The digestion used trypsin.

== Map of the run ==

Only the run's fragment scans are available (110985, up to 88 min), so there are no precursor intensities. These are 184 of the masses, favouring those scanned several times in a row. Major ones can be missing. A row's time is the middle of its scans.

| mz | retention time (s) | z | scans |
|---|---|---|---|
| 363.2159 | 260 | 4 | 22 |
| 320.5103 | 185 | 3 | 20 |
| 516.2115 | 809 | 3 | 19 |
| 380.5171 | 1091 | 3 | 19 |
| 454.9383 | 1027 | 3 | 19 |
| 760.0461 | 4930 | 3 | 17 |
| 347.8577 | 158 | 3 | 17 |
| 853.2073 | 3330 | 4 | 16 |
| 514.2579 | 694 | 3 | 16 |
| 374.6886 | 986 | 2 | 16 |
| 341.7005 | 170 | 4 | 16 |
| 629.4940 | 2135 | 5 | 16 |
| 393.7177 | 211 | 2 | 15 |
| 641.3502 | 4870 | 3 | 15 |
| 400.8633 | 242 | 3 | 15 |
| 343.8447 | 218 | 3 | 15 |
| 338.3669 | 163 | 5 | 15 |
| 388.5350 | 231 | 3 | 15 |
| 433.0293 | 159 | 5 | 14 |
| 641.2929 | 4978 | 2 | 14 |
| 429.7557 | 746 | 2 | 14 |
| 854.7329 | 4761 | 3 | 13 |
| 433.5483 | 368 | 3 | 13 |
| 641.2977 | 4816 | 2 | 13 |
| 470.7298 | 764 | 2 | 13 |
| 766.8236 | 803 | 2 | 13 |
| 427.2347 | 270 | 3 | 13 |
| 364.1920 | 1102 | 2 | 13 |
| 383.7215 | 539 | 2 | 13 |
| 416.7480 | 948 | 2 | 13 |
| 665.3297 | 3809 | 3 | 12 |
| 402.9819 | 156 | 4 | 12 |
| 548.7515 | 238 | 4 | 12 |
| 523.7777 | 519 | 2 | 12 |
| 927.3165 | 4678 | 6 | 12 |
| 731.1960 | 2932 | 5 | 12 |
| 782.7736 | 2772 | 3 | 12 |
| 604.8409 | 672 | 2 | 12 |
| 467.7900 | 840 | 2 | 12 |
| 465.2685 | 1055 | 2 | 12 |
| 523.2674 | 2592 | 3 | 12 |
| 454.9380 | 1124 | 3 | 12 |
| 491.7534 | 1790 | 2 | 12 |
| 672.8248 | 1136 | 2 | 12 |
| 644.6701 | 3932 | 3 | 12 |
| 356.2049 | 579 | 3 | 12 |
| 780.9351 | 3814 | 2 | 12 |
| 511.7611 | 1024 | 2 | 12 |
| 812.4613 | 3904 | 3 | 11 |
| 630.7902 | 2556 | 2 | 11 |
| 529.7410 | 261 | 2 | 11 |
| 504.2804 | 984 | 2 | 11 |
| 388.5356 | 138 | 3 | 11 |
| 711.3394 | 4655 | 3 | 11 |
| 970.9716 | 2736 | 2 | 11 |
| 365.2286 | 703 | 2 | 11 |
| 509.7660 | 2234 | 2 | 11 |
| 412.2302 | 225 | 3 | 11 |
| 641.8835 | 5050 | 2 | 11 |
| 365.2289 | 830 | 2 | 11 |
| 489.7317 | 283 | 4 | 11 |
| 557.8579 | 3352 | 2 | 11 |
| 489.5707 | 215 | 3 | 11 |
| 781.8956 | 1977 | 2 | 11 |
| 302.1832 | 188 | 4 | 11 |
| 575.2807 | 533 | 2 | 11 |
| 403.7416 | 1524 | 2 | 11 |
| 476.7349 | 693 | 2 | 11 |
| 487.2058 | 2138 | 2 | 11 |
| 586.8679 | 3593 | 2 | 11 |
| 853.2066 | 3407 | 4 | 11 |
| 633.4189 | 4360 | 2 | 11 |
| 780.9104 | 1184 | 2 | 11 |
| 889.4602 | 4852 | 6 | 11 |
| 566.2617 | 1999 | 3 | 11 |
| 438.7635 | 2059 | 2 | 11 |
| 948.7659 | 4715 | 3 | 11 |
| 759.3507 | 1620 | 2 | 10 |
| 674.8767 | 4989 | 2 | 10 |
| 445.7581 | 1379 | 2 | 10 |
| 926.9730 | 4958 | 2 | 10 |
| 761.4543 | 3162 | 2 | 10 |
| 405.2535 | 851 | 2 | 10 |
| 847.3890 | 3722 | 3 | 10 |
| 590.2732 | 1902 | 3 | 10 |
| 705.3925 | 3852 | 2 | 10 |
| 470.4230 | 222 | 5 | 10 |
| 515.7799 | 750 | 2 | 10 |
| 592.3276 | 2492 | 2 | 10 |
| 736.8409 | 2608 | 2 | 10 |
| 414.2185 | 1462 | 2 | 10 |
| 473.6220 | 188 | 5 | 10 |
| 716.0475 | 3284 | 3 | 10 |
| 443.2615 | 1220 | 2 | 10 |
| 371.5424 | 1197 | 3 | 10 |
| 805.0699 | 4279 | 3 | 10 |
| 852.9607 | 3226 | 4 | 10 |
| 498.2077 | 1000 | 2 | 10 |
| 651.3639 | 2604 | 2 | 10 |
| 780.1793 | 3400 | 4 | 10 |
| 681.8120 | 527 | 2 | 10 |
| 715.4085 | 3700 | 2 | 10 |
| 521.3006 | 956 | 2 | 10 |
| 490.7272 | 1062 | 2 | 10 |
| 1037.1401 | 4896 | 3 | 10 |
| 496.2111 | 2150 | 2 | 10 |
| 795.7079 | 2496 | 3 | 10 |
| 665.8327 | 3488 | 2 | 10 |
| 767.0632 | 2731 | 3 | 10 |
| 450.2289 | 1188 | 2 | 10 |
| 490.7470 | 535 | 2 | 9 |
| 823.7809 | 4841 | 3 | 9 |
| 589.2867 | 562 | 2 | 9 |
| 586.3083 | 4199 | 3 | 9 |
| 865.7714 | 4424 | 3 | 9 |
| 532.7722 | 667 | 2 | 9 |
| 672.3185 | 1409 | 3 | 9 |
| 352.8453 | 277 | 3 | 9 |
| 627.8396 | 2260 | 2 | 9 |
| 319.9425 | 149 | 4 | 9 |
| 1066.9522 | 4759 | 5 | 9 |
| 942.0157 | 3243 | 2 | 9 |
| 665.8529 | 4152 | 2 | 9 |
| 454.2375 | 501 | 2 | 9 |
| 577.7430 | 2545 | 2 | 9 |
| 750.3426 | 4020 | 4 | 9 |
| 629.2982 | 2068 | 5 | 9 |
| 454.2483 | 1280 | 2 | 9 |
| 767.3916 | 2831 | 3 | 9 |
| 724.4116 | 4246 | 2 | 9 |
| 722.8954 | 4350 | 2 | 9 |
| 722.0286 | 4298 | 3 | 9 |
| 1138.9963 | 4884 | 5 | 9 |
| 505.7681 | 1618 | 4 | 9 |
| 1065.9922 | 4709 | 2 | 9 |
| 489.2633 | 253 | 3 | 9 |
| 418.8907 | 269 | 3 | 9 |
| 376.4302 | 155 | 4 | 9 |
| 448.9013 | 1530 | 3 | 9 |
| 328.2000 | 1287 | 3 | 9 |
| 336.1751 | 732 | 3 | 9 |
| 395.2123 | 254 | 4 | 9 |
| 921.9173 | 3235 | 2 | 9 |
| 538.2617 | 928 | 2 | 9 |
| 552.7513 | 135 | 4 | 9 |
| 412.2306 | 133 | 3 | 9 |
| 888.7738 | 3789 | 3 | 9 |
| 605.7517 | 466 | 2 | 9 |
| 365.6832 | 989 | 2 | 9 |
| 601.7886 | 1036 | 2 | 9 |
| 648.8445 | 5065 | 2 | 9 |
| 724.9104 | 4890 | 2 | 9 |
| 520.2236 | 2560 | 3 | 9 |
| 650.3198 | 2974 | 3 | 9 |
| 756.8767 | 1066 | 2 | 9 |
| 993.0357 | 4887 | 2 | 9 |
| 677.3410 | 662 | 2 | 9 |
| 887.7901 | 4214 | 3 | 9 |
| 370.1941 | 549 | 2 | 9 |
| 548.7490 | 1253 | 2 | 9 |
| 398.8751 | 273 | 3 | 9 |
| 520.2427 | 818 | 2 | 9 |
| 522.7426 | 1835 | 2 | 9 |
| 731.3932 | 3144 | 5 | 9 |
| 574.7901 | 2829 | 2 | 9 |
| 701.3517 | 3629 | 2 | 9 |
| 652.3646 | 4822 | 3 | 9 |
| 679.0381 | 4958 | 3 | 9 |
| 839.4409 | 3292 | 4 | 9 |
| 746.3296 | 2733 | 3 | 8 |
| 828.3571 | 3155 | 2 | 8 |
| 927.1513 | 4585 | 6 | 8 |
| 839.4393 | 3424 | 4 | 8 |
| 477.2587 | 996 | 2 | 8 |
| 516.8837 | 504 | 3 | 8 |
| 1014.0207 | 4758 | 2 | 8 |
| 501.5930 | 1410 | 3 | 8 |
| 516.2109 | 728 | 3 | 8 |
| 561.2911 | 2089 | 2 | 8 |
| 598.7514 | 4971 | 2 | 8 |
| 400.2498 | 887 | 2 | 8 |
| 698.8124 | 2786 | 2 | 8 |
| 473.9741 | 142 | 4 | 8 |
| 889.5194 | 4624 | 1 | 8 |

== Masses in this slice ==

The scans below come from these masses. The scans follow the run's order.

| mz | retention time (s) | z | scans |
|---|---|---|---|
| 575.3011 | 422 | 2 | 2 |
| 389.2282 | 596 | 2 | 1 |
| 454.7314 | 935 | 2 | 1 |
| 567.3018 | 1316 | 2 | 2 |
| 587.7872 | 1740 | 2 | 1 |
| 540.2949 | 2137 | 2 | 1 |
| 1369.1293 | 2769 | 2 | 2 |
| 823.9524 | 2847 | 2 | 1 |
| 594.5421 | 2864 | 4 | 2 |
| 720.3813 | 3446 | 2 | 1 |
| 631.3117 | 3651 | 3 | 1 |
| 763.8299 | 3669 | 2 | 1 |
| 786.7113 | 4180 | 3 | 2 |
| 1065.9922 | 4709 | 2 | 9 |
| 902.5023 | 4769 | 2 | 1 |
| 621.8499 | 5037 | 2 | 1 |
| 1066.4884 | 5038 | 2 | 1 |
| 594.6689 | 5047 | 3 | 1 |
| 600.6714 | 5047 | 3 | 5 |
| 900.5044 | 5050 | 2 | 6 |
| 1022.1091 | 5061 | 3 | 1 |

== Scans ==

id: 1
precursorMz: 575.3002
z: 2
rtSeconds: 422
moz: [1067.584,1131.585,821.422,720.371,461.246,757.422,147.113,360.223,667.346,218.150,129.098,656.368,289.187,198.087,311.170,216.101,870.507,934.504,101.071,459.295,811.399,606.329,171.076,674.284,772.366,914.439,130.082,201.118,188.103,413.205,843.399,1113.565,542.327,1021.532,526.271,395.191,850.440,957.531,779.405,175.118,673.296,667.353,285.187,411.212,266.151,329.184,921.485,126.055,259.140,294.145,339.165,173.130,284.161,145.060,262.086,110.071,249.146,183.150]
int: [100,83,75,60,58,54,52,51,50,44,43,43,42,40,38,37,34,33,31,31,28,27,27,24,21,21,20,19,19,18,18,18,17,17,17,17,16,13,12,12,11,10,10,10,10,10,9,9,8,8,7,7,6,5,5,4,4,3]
Match: QSLTNM(ox)VAAAK (secure)
Marked peaks: 101.07 a1, 147.11 y1, 188.10 a2, 198.09 b2-H2O, 216.10 b2, 218.15 y2, 262.09 NM(ox) internal, 289.19 y3, 311.17 b3-H2O, 329.18 b3, 360.22 y4, 411.21 y8++, 413.21 b4-NH3, 459.30 y5, 526.27 b5-H2O, 542.33 y6-CH4SO, 606.33 y6, 673.30 b6-H2O, 674.28 b6-NH3, 720.37 y7, 757.42 y8-CH4SO, 772.37 b7-H2O, 821.42 y8, 843.40 b8-H2O, 870.51 y9-CH4SO, 914.44 b9-H2O, 934.50 y9, 957.53 y10-CH4SO, 1021.53 y10

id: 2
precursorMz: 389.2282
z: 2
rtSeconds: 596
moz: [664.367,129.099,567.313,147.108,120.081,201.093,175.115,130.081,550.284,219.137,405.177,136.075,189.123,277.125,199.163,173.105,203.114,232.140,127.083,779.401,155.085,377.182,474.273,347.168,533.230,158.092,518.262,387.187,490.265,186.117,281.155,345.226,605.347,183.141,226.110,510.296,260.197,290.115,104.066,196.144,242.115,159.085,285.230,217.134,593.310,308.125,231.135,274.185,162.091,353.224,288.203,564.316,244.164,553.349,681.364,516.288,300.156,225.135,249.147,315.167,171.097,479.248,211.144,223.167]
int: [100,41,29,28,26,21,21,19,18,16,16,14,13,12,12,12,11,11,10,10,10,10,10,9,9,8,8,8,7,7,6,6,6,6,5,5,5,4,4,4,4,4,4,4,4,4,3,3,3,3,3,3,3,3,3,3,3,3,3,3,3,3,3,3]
Match: LPGSYIK (probable)
Marked peaks: 136.08 Imm-Y, 211.14 b2, 242.12 PGS internal, 260.20 y2, 290.12 GSY-H2O internal, 308.13 GSY internal, 405.18 PGSY internal, 490.27 a5, 510.30 y4, 518.26 b5, 550.28 y5-NH3, 567.31 y5, 664.37 y6

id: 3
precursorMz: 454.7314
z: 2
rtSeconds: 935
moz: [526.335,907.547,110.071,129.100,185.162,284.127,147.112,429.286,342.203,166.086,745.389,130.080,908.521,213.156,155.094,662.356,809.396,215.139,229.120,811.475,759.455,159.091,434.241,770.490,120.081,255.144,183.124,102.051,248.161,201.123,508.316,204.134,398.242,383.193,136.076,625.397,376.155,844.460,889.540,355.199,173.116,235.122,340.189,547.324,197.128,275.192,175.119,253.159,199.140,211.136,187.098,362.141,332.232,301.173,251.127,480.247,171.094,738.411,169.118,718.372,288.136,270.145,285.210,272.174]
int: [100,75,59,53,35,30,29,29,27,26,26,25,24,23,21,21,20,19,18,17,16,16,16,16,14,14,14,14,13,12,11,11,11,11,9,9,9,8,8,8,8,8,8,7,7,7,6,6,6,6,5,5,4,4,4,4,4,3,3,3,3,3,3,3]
Match: VM(ox)DIWTK (probable)
Marked peaks: 147.11 y1, 159.09 Imm-W, 248.16 y2, 362.14 b3, 434.24 y3, 547.32 y4, 662.36 y5, 745.39 y6-CH4SO, 809.40 y6

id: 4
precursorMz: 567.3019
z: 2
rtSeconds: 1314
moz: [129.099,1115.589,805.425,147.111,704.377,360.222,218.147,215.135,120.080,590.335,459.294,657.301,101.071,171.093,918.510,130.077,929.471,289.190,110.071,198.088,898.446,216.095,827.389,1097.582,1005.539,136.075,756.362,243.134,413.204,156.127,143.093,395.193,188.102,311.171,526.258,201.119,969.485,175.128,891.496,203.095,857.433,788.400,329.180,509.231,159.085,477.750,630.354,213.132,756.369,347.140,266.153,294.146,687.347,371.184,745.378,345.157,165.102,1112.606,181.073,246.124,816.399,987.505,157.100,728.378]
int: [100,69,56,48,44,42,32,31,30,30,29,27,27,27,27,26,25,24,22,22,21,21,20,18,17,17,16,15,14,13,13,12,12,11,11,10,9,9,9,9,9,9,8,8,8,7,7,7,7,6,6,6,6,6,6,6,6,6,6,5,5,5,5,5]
Relative to scan 1, the neutral mass is about 16.00 Da lighter. Shared peaks include scan 1's b2, b3, y1, y2, y3, y4 and y5. Shifted by that mass: that scan's y6 to 590.34, y7 to 704.38, y8 to 805.43, y9 to 918.51, y10 to 1005.54.
Match: QSLTNMVAAAK (secure)
Marked peaks: 101.07 a1, 147.11 y1, 188.10 a2, 198.09 b2-H2O, 216.10 b2, 218.15 y2, 289.19 y3, 311.17 b3-H2O, 329.18 b3, 345.16 NMV internal, 347.14 TNM internal, 360.22 y4, 413.20 b4-NH3, 459.29 y5, 526.26 b5-H2O, 590.34 y6, 657.30 b6-H2O, 687.35 y7-NH3, 704.38 y7, 756.37 b7-H2O, 788.40 y8-NH3, 805.43 y8, 898.45 b9-H2O, 918.51 y9, 969.49 b10-H2O, 987.51 b10, 1005.54 y10

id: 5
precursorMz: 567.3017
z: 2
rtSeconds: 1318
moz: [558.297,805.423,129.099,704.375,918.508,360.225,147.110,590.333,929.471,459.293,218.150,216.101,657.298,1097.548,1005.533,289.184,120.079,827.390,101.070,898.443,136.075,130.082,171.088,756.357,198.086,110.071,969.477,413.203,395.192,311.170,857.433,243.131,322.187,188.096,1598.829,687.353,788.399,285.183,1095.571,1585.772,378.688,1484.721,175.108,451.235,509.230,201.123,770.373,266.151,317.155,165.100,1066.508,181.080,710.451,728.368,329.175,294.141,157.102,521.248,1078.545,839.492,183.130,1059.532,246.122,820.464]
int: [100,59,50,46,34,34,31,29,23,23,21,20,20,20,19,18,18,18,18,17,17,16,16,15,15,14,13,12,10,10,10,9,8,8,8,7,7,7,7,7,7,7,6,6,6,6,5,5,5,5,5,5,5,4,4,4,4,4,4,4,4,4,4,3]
The same precursor as scan 4 and at about the same time. Shared peaks include that scan's y3, y4, y5, y6, y7, y8, y9 and y10.
Match: QSLTNMVAAAK (secure)
Marked peaks: 101.07 a1, 147.11 y1, 198.09 b2-H2O, 201.12 y2-NH3, 216.10 b2, 218.15 y2, 289.18 y3, 311.17 b3-H2O, 360.23 y4, 413.20 b4-NH3, 459.29 y5, 558.30 parent-H2O++, 590.33 y6, 657.30 b6-H2O, 687.35 y7-NH3, 704.38 y7, 788.40 y8-NH3, 805.42 y8, 898.44 b9-H2O, 918.51 y9, 969.48 b10-H2O, 1005.53 y10

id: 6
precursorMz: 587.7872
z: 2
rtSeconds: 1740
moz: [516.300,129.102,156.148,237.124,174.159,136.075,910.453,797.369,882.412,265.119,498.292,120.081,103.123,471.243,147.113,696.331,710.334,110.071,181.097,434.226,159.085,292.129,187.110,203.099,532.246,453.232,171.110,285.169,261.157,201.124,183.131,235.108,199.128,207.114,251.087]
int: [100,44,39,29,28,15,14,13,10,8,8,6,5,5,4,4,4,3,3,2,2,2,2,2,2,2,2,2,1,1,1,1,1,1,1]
Match: TYLSFEDATK (secure)
Marked peaks: 120.08 Imm-F, 129.10 y1-H2O, 136.08 Imm-Y, 147.11 y1, 237.12 a2, 265.12 b2, 434.23 y4, 710.33 y6, 797.37 y7, 910.45 y8

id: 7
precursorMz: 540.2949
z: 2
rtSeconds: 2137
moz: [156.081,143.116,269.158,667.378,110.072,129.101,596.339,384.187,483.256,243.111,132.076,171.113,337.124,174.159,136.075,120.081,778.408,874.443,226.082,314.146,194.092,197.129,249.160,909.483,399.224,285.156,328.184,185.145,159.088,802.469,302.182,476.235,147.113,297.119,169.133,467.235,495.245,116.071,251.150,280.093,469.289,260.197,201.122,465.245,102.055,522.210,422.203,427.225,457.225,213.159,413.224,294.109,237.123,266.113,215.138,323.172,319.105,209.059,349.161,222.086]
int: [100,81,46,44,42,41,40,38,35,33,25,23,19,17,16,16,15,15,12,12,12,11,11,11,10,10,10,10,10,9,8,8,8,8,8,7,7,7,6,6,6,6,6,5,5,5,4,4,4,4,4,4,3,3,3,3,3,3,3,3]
Match: GLNQALVDLH (secure)
Marked peaks: 110.07 Imm-H, 143.12 a2, 171.11 b2, 213.16 LV internal, 243.11 NQ internal, 251.15 y2-H2O, 269.16 y2, 285.16 b3, 314.15 NQA internal, 328.18 LVD internal, 384.19 y3, 399.22 ALVD internal, 465.25 y4-H2O, 483.26 y4, 596.34 y5, 667.38 y6, 778.41 y7-NH3, 909.48 y8

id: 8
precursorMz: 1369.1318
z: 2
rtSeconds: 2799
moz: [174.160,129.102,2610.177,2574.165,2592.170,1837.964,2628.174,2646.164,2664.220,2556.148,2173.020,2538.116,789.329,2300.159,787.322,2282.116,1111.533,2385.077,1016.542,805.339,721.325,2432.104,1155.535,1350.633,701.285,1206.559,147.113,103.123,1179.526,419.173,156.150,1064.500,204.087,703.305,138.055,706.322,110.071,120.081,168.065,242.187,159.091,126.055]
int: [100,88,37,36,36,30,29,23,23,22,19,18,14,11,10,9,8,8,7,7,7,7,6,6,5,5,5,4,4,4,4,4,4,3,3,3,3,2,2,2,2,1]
Match: none found

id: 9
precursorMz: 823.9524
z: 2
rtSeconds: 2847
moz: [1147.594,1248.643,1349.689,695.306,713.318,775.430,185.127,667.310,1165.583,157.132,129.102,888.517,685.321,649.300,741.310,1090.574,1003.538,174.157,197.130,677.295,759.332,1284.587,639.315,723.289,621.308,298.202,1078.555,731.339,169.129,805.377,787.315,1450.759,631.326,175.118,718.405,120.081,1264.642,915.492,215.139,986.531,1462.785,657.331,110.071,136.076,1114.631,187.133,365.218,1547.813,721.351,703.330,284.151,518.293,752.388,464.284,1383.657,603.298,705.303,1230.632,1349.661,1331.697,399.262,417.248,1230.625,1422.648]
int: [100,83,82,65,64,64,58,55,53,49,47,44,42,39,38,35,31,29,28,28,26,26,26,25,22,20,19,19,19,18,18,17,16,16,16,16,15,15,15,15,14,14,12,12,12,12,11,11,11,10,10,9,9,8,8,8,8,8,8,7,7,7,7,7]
Match: AILTTGSDLGSLTLER (secure)
Marked peaks: 157.13 a2, 175.12 y1, 185.13 b2, 399.26 b4, 417.25 y3, 518.29 y4, 718.41 y6, 775.43 y7, 888.52 y8, 986.53 y9-NH3, 1003.54 y9, 1090.57 y10, 1147.59 y11, 1230.63 y12-H2O, 1248.64 y12, 1331.70 y13-H2O, 1349.69 y13, 1462.79 y14

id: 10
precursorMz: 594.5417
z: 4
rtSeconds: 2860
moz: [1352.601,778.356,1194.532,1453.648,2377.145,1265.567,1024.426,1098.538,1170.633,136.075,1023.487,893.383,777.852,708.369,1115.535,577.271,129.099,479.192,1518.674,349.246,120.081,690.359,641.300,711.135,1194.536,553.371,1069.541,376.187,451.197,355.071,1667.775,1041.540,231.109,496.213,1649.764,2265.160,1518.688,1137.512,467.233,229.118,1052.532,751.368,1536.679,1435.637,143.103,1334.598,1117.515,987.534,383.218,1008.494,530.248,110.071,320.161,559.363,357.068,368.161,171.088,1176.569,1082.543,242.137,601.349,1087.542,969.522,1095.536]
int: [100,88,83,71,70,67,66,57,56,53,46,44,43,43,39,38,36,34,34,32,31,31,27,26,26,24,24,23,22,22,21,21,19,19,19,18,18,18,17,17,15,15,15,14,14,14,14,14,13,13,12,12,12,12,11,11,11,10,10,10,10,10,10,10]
Match: QFGYVILTTSAGIMDHEEAHR (secure)
Marked peaks: 110.07 Imm-H, 120.08 Imm-F, 136.08 Imm-Y, 320.16 GYV internal, 368.16 FGY internal, 383.22 y3, 479.19 b4-NH3, 496.21 b4, 577.27 b5-H2O, 641.30 y5, 690.36 b6-H2O, 708.37 b6, 777.85 y14++, 778.36 y6, 893.38 y7, 1023.49 b19-H2O++, 1024.43 y8, 1115.54 y20-NH3++, 1137.51 y9, 1194.53 y10, 1265.57 y11, 1334.60 y12-H2O, 1352.60 y12, 1435.64 y13-H2O, 1453.65 y13, 1536.68 y14-H2O, 1649.76 y15-H2O, 1667.78 y15

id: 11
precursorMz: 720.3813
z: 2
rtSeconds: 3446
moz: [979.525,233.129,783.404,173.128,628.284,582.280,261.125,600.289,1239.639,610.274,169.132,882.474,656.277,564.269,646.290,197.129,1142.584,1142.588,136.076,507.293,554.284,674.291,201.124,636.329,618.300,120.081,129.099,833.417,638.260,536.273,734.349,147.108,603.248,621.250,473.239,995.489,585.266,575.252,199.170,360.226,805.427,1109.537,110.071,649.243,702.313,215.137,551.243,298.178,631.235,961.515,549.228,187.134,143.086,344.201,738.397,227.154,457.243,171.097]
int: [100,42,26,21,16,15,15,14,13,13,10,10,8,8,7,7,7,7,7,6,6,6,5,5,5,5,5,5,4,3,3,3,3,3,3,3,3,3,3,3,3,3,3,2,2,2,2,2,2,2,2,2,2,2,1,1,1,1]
Match: SIPYPVFEFGGVK (secure)
Marked peaks: 120.08 Imm-F, 136.08 Imm-Y, 169.13 PV-CO internal, 173.13 a2, 197.13 PV internal, 201.12 b2, 233.13 PY-CO internal, 261.13 PY internal, 298.18 b3, 360.23 y4, 457.24 PYPV internal, 473.24 PVFE internal, 507.29 y5, 636.33 y6, 783.40 y7, 882.47 y8, 961.52 y9-H2O, 979.53 y9, 1142.59 y10, 1239.64 y11

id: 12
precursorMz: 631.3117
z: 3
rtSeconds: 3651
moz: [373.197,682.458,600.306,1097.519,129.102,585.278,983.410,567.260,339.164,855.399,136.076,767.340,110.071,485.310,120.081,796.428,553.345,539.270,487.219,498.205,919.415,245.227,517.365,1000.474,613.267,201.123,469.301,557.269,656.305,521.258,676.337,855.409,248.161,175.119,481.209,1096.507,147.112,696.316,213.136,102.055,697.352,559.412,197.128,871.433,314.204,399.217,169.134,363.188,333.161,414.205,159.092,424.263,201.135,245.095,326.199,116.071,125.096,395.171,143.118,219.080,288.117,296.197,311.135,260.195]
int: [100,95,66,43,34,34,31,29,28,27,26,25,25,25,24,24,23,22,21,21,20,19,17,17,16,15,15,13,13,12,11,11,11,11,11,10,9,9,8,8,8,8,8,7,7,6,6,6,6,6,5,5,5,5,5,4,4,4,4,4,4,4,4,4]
Match: M(ox)PELIPVLSESMWDTK (favoured); or MP(ox)ELIPVLSESMWDTK (outside chance)
Too few site-determining ions to place the modification firmly.
Marked peaks, taking the likeliest candidate: 102.06 Imm-E, 116.07 y2-NH3++, 129.10 y1-H2O, 147.11 y1, 159.09 Imm-W, 245.10 b2, 248.16 y2, 363.19 y3, 487.22 b4, 600.31 b5, 697.35 b6, 767.34 y6, 796.43 b7, 983.41 y8, 1096.51 y9

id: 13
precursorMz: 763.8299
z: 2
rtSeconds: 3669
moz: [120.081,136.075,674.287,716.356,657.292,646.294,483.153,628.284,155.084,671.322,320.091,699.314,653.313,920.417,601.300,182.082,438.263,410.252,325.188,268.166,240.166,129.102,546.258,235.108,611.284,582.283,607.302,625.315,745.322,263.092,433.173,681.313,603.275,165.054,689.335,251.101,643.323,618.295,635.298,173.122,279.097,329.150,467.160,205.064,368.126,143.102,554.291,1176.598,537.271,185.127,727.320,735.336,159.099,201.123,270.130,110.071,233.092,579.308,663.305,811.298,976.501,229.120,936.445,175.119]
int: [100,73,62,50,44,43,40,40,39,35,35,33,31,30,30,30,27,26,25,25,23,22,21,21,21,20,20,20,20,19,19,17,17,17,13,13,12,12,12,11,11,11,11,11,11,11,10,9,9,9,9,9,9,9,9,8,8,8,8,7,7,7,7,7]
Match: YDPGIGIYGM(ox)DFY (secure)
Marked peaks: 120.08 Imm-F, 136.08 Imm-Y, 182.08 y1, 251.10 a2, 268.17 PGI internal, 279.10 b2, 320.09 GM(ox)D internal, 325.19 PGIG internal, 329.15 y2, 368.13 YGM(ox) internal, 433.17 b4, 467.16 GM(ox)DF internal, 483.15 YGM(ox)D internal, 546.26 b5, 603.28 b6, 716.36 b7, 811.30 y6, 936.45 b9

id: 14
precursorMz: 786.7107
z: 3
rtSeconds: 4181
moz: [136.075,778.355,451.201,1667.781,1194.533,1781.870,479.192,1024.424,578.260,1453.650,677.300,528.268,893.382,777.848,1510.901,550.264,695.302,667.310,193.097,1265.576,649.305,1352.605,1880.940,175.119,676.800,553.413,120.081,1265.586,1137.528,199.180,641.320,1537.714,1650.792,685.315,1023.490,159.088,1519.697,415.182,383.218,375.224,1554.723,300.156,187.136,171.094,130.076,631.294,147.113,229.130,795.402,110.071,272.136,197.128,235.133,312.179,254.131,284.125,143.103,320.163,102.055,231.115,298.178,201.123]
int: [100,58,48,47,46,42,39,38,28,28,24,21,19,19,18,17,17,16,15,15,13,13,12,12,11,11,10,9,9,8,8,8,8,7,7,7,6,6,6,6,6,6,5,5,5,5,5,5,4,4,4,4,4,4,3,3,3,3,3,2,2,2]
Compared with scan 10, this peptide measures about 17.03 Da lighter. The peaks in common include that scan's y8, y9, y10, y11, y12, y13, y14++ and y15. Moved by the same mass: that scan's b4 to 479.19.
Match: (pyro)-QFGYVILTTSAGIMDHEEAHR (secure)
Marked peaks: 102.06 Imm-E, 110.07 Imm-H, 120.08 Imm-F, 136.08 Imm-Y, 175.12 y1, 231.12 a2, 312.18 y2, 320.16 GYV internal, 383.22 y3, 451.20 a4, 479.19 b4, 550.26 a5, 578.26 b5, 676.80 y12++, 777.85 y14++, 778.36 y6, 893.38 y7, 1024.42 y8, 1137.53 y9, 1194.53 y10, 1265.58 y11, 1352.61 y12, 1453.65 y13, 1554.72 y14, 1667.78 y15

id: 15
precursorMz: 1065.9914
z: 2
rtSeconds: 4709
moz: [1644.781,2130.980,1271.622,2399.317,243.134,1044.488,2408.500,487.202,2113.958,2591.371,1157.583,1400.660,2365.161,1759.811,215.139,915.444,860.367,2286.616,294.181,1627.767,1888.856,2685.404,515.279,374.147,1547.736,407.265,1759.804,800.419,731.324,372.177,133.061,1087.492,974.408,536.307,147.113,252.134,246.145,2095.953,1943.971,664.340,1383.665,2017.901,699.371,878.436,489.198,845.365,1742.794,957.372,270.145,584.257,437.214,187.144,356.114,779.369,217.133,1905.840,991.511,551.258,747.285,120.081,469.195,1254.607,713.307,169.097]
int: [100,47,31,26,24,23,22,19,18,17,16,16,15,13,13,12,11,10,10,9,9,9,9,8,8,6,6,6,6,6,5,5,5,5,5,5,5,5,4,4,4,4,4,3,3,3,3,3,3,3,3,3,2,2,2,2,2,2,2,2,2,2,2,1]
Match: IEEDPFENLEDTYELFK (secure)
Marked peaks: 120.08 Imm-F, 147.11 y1, 215.14 a2, 243.13 b2, 294.18 y2, 372.18 b3, 407.27 y3, 469.20 b4-H2O, 487.20 b4, 489.20 EDPF internal, 536.31 y4, 584.26 b5, 699.37 y5, 713.31 b6-H2O, 731.32 b6, 800.42 y6, 860.37 b7, 915.44 y7, 974.41 b8, 1044.49 y8, 1087.49 b9, 1157.58 y9, 1271.62 y10, 1400.66 y11, 1547.74 y12, 1627.77 y13-NH3, 1644.78 y13, 1742.79 y14-NH3, 1759.80 y14, 1888.86 y15, 2017.90 y16, 2130.98 parent

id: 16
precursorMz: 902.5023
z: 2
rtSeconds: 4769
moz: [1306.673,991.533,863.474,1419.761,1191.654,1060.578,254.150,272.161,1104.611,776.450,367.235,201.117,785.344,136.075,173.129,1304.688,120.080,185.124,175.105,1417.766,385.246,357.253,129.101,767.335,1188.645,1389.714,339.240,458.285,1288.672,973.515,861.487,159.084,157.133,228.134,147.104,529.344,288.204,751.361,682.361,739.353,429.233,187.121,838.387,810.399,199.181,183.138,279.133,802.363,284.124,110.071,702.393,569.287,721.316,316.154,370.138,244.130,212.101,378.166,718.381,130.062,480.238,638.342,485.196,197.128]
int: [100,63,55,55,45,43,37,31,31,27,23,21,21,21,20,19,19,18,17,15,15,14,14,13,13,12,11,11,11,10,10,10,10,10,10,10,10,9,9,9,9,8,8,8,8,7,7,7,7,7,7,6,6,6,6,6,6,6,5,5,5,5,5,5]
Match: LASIIDSLQSGW(kyn)AGILR (probable)
Marked peaks: 157.13 a2, 254.15 b3-H2O, 272.16 b3, 288.20 y2, 357.25 a4, 367.24 b4-H2O, 385.25 b4, 429.23 SIID internal, 529.34 y5, 702.39 y6-NH3, 776.45 y7, 863.47 y8, 973.52 y9-H2O, 991.53 y9, 1104.61 y10, 1191.65 y11, 1288.67 y12-H2O, 1306.67 y12, 1419.76 y13

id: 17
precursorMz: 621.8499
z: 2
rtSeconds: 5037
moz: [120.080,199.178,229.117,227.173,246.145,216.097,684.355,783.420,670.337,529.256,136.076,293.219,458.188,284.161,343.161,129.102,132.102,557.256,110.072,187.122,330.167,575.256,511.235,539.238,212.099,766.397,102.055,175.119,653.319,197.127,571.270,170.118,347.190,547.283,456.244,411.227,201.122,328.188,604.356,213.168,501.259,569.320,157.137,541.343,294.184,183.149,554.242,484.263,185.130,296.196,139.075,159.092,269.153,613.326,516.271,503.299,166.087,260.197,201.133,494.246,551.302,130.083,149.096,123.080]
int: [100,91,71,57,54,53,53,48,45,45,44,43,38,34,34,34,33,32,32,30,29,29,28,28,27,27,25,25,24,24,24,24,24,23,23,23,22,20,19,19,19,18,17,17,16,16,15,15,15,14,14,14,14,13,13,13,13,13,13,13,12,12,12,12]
Match: LLNDLDVLTNL (secure)
Marked peaks: 132.10 y1, 199.18 a2, 227.17 b2, 229.12 y2-NH3, 246.15 y2, 330.17 y3-NH3, 343.16 LND internal, 347.19 y3, 456.24 b4, 458.19 NDLD internal, 541.34 y5-H2O, 569.32 b5, 613.33 parent-NH3++, 684.36 b6, 766.40 b7-NH3, 783.42 b7

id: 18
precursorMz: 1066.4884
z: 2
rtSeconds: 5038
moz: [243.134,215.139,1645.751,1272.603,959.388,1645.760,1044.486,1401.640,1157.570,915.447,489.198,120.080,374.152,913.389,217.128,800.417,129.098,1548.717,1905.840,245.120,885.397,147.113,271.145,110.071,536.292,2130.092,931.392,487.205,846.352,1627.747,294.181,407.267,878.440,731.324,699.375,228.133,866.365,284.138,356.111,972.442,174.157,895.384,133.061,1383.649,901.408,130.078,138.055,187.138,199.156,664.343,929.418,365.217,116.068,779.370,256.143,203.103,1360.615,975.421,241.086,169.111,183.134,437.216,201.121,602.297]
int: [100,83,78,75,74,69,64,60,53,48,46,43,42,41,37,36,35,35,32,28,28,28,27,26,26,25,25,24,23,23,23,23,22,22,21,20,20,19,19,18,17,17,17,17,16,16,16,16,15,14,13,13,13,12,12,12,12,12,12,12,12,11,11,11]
Compared with scan 15, this peptide measures about 0.99 Da heavier. The peaks in common include that scan's y1, y2, y3, y5, y6, y7, y8 and y9. Moved by the same mass: that scan's y10 to 1272.60, y11 to 1401.64, y12 to 1548.72, y13 to 1645.76.
Match: IEEDPFEN(deam)LEDTYELFK (secure)
Marked peaks: 120.08 Imm-F, 147.11 y1, 215.14 a2, 243.13 b2, 294.18 y2, 407.27 y3, 487.21 b4, 489.20 EDPF internal, 699.38 y5, 731.32 b6, 800.42 y6, 915.45 y7, 1044.49 y8, 1157.57 y9, 1272.60 y10, 1383.65 y11-H2O, 1401.64 y11, 1548.72 y12, 1627.75 y13-H2O, 1645.76 y13

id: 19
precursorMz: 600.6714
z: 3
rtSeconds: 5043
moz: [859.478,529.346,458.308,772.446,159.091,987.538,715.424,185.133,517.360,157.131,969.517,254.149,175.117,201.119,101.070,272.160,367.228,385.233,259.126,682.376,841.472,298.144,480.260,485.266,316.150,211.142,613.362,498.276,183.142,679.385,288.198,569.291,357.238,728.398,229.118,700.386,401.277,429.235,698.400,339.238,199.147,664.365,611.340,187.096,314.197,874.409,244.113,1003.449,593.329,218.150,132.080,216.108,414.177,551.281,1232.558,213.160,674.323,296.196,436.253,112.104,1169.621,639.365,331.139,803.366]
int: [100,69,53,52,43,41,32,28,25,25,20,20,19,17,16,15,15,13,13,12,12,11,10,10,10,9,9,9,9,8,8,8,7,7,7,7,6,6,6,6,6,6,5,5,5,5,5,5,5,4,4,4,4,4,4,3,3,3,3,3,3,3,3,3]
Compared with scan 16, the neutral mass is about 4.00 Da lighter. Shared peaks include that scan's b3 and y5. Shifted by that mass: scan 16's y7 to 772.45, y8 to 859.48, y9 to 987.54.
Match: LASIIDSLQSGWAGILR (secure)
Marked peaks: 101.07 Imm-Q, 157.13 a2, 159.09 Imm-W, 175.12 y1, 229.12 ID internal, 254.15 b3-H2O, 272.16 b3, 316.15 IDS internal, 331.14 SGW internal, 429.24 SIID internal, 458.31 y4, 485.27 y9-H2O++, 529.35 y5, 682.38 b7-H2O, 698.40 y6-NH3, 700.39 b7, 715.42 y6, 772.45 y7, 841.47 y8-H2O, 859.48 y8, 969.52 y9-H2O, 987.54 y9

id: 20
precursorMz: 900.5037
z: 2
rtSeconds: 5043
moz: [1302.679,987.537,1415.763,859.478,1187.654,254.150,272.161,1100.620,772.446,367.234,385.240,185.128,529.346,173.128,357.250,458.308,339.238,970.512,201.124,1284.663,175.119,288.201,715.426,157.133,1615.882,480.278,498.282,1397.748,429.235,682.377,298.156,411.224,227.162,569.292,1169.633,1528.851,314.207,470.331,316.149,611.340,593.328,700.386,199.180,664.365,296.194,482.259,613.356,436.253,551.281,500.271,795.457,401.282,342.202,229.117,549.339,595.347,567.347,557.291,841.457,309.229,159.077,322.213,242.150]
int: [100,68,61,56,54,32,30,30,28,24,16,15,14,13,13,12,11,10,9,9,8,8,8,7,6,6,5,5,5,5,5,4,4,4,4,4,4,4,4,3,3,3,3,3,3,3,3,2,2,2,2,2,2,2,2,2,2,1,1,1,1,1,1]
The same neutral mass as scan 19, in a different charge state and at about the same time. Recurring here: scan 19's b7, y1, y4, y5, y6, y7, y8 and y9.
Match: LASIIDSLQSGWAGILR (secure)
Marked peaks: 157.13 a2, 159.08 AS internal, 173.13 SI-CO internal, 175.12 y1, 185.13 b2, 201.12 SI internal, 229.12 ID internal, 242.15 LQ internal, 254.15 b3-H2O, 272.16 b3, 288.20 y2, 314.21 SII internal, 316.15 IDS internal, 342.20 IID internal, 357.25 a4, 367.23 b4-H2O, 385.24 b4, 401.28 y3, 429.24 SIID internal, 458.31 y4, 529.35 y5, 595.35 b6-H2O, 613.36 b6, 682.38 b7-H2O, 700.39 b7, 715.43 y6, 772.45 y7, 795.46 b8-H2O, 859.48 y8, 970.51 y9-NH3, 987.54 y9, 1100.62 y10, 1169.63 y11-H2O, 1187.65 y11, 1284.66 y12-H2O, 1302.68 y12, 1397.75 y13-H2O, 1415.76 y13, 1528.85 y14, 1615.88 y15

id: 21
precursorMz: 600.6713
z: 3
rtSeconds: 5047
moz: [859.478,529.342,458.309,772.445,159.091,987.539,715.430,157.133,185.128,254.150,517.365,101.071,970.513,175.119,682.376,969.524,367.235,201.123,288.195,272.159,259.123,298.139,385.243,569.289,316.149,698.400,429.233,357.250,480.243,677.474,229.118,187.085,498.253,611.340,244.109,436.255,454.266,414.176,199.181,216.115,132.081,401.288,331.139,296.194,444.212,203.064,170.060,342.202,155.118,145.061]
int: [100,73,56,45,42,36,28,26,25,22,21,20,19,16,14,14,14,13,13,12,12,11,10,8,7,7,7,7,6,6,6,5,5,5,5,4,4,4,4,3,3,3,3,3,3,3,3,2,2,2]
The same precursor as scan 19 and at about the same time. Shared peaks include scan 19's b3, y1, y4, y5, y6, y7, y8 and y9.
Match: LASIIDSLQSGWAGILR (secure)
Marked peaks: 101.07 Imm-Q, 145.06 SG internal, 157.13 a2, 159.09 Imm-W, 175.12 y1, 185.13 b2, 201.12 SI internal, 216.12 GW-CO internal, 229.12 ID internal, 244.11 GW internal, 254.15 b3-H2O, 272.16 b3, 298.14 IDS-H2O internal, 316.15 IDS internal, 331.14 SGW internal, 342.20 IID internal, 357.25 a4, 367.24 b4-H2O, 385.24 b4, 401.29 y3, 429.23 SIID internal, 458.31 y4, 529.34 y5, 682.38 b7-H2O, 698.40 y6-NH3, 715.43 y6, 772.45 y7, 859.48 y8, 969.52 y9-H2O, 970.51 y9-NH3, 987.54 y9

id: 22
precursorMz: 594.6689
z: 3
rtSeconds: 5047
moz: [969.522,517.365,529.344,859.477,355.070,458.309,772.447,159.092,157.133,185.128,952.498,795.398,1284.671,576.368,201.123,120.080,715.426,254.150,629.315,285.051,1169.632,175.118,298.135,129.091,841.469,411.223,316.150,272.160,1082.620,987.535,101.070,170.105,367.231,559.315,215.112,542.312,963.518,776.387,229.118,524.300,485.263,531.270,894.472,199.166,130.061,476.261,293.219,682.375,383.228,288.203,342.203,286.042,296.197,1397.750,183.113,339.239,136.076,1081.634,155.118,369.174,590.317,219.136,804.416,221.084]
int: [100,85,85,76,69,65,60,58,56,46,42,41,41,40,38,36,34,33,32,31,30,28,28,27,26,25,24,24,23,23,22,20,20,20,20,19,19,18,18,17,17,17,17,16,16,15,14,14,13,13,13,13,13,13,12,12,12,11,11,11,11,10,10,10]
Match: unknown

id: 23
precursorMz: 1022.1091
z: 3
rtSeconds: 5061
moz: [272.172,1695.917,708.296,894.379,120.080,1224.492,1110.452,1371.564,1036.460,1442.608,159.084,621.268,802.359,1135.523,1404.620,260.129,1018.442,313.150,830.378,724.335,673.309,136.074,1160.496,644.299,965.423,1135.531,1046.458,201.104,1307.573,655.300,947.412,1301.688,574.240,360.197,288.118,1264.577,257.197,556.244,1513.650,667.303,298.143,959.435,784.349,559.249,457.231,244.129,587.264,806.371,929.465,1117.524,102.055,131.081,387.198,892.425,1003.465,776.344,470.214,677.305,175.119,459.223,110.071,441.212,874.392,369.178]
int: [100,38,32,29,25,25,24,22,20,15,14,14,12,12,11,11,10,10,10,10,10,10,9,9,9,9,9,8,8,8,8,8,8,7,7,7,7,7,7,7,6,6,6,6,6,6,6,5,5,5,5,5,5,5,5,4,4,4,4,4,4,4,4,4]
Match: no confident match

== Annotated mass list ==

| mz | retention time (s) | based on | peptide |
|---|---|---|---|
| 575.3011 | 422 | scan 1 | QSLTNM(ox)VAAAK |
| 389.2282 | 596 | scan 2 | LPGSYIK |
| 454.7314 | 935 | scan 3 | VM(ox)DIWTK |
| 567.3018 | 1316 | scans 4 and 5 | QSLTNMVAAAK |
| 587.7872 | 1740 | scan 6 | TYLSFEDATK |
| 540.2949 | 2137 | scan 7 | GLNQALVDLH |
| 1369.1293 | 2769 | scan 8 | unknown |
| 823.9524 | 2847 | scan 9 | AILTTGSDLGSLTLER |
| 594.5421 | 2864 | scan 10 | QFGYVILTTSAGIMDHEEAHR |
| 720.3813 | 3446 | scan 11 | SIPYPVFEFGGVK |
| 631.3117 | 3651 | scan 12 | M(ox)PELIPVLSESMWDTK (site uncertain) |
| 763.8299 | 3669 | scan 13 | YDPGIGIYGM(ox)DFY |
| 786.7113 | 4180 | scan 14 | (pyro)-QFGYVILTTSAGIMDHEEAHR |
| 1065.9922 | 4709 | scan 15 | IEEDPFENLEDTYELFK |
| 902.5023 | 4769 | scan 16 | LASIIDSLQSGW(kyn)AGILR |
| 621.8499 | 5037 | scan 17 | LLNDLDVLTNL |
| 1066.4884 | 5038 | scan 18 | IEEDPFEN(deam)LEDTYELFK |
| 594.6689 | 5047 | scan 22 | unknown |
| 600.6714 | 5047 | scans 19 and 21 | LASIIDSLQSGWAGILR |
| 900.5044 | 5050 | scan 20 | LASIIDSLQSGWAGILR |
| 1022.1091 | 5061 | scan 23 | unknown |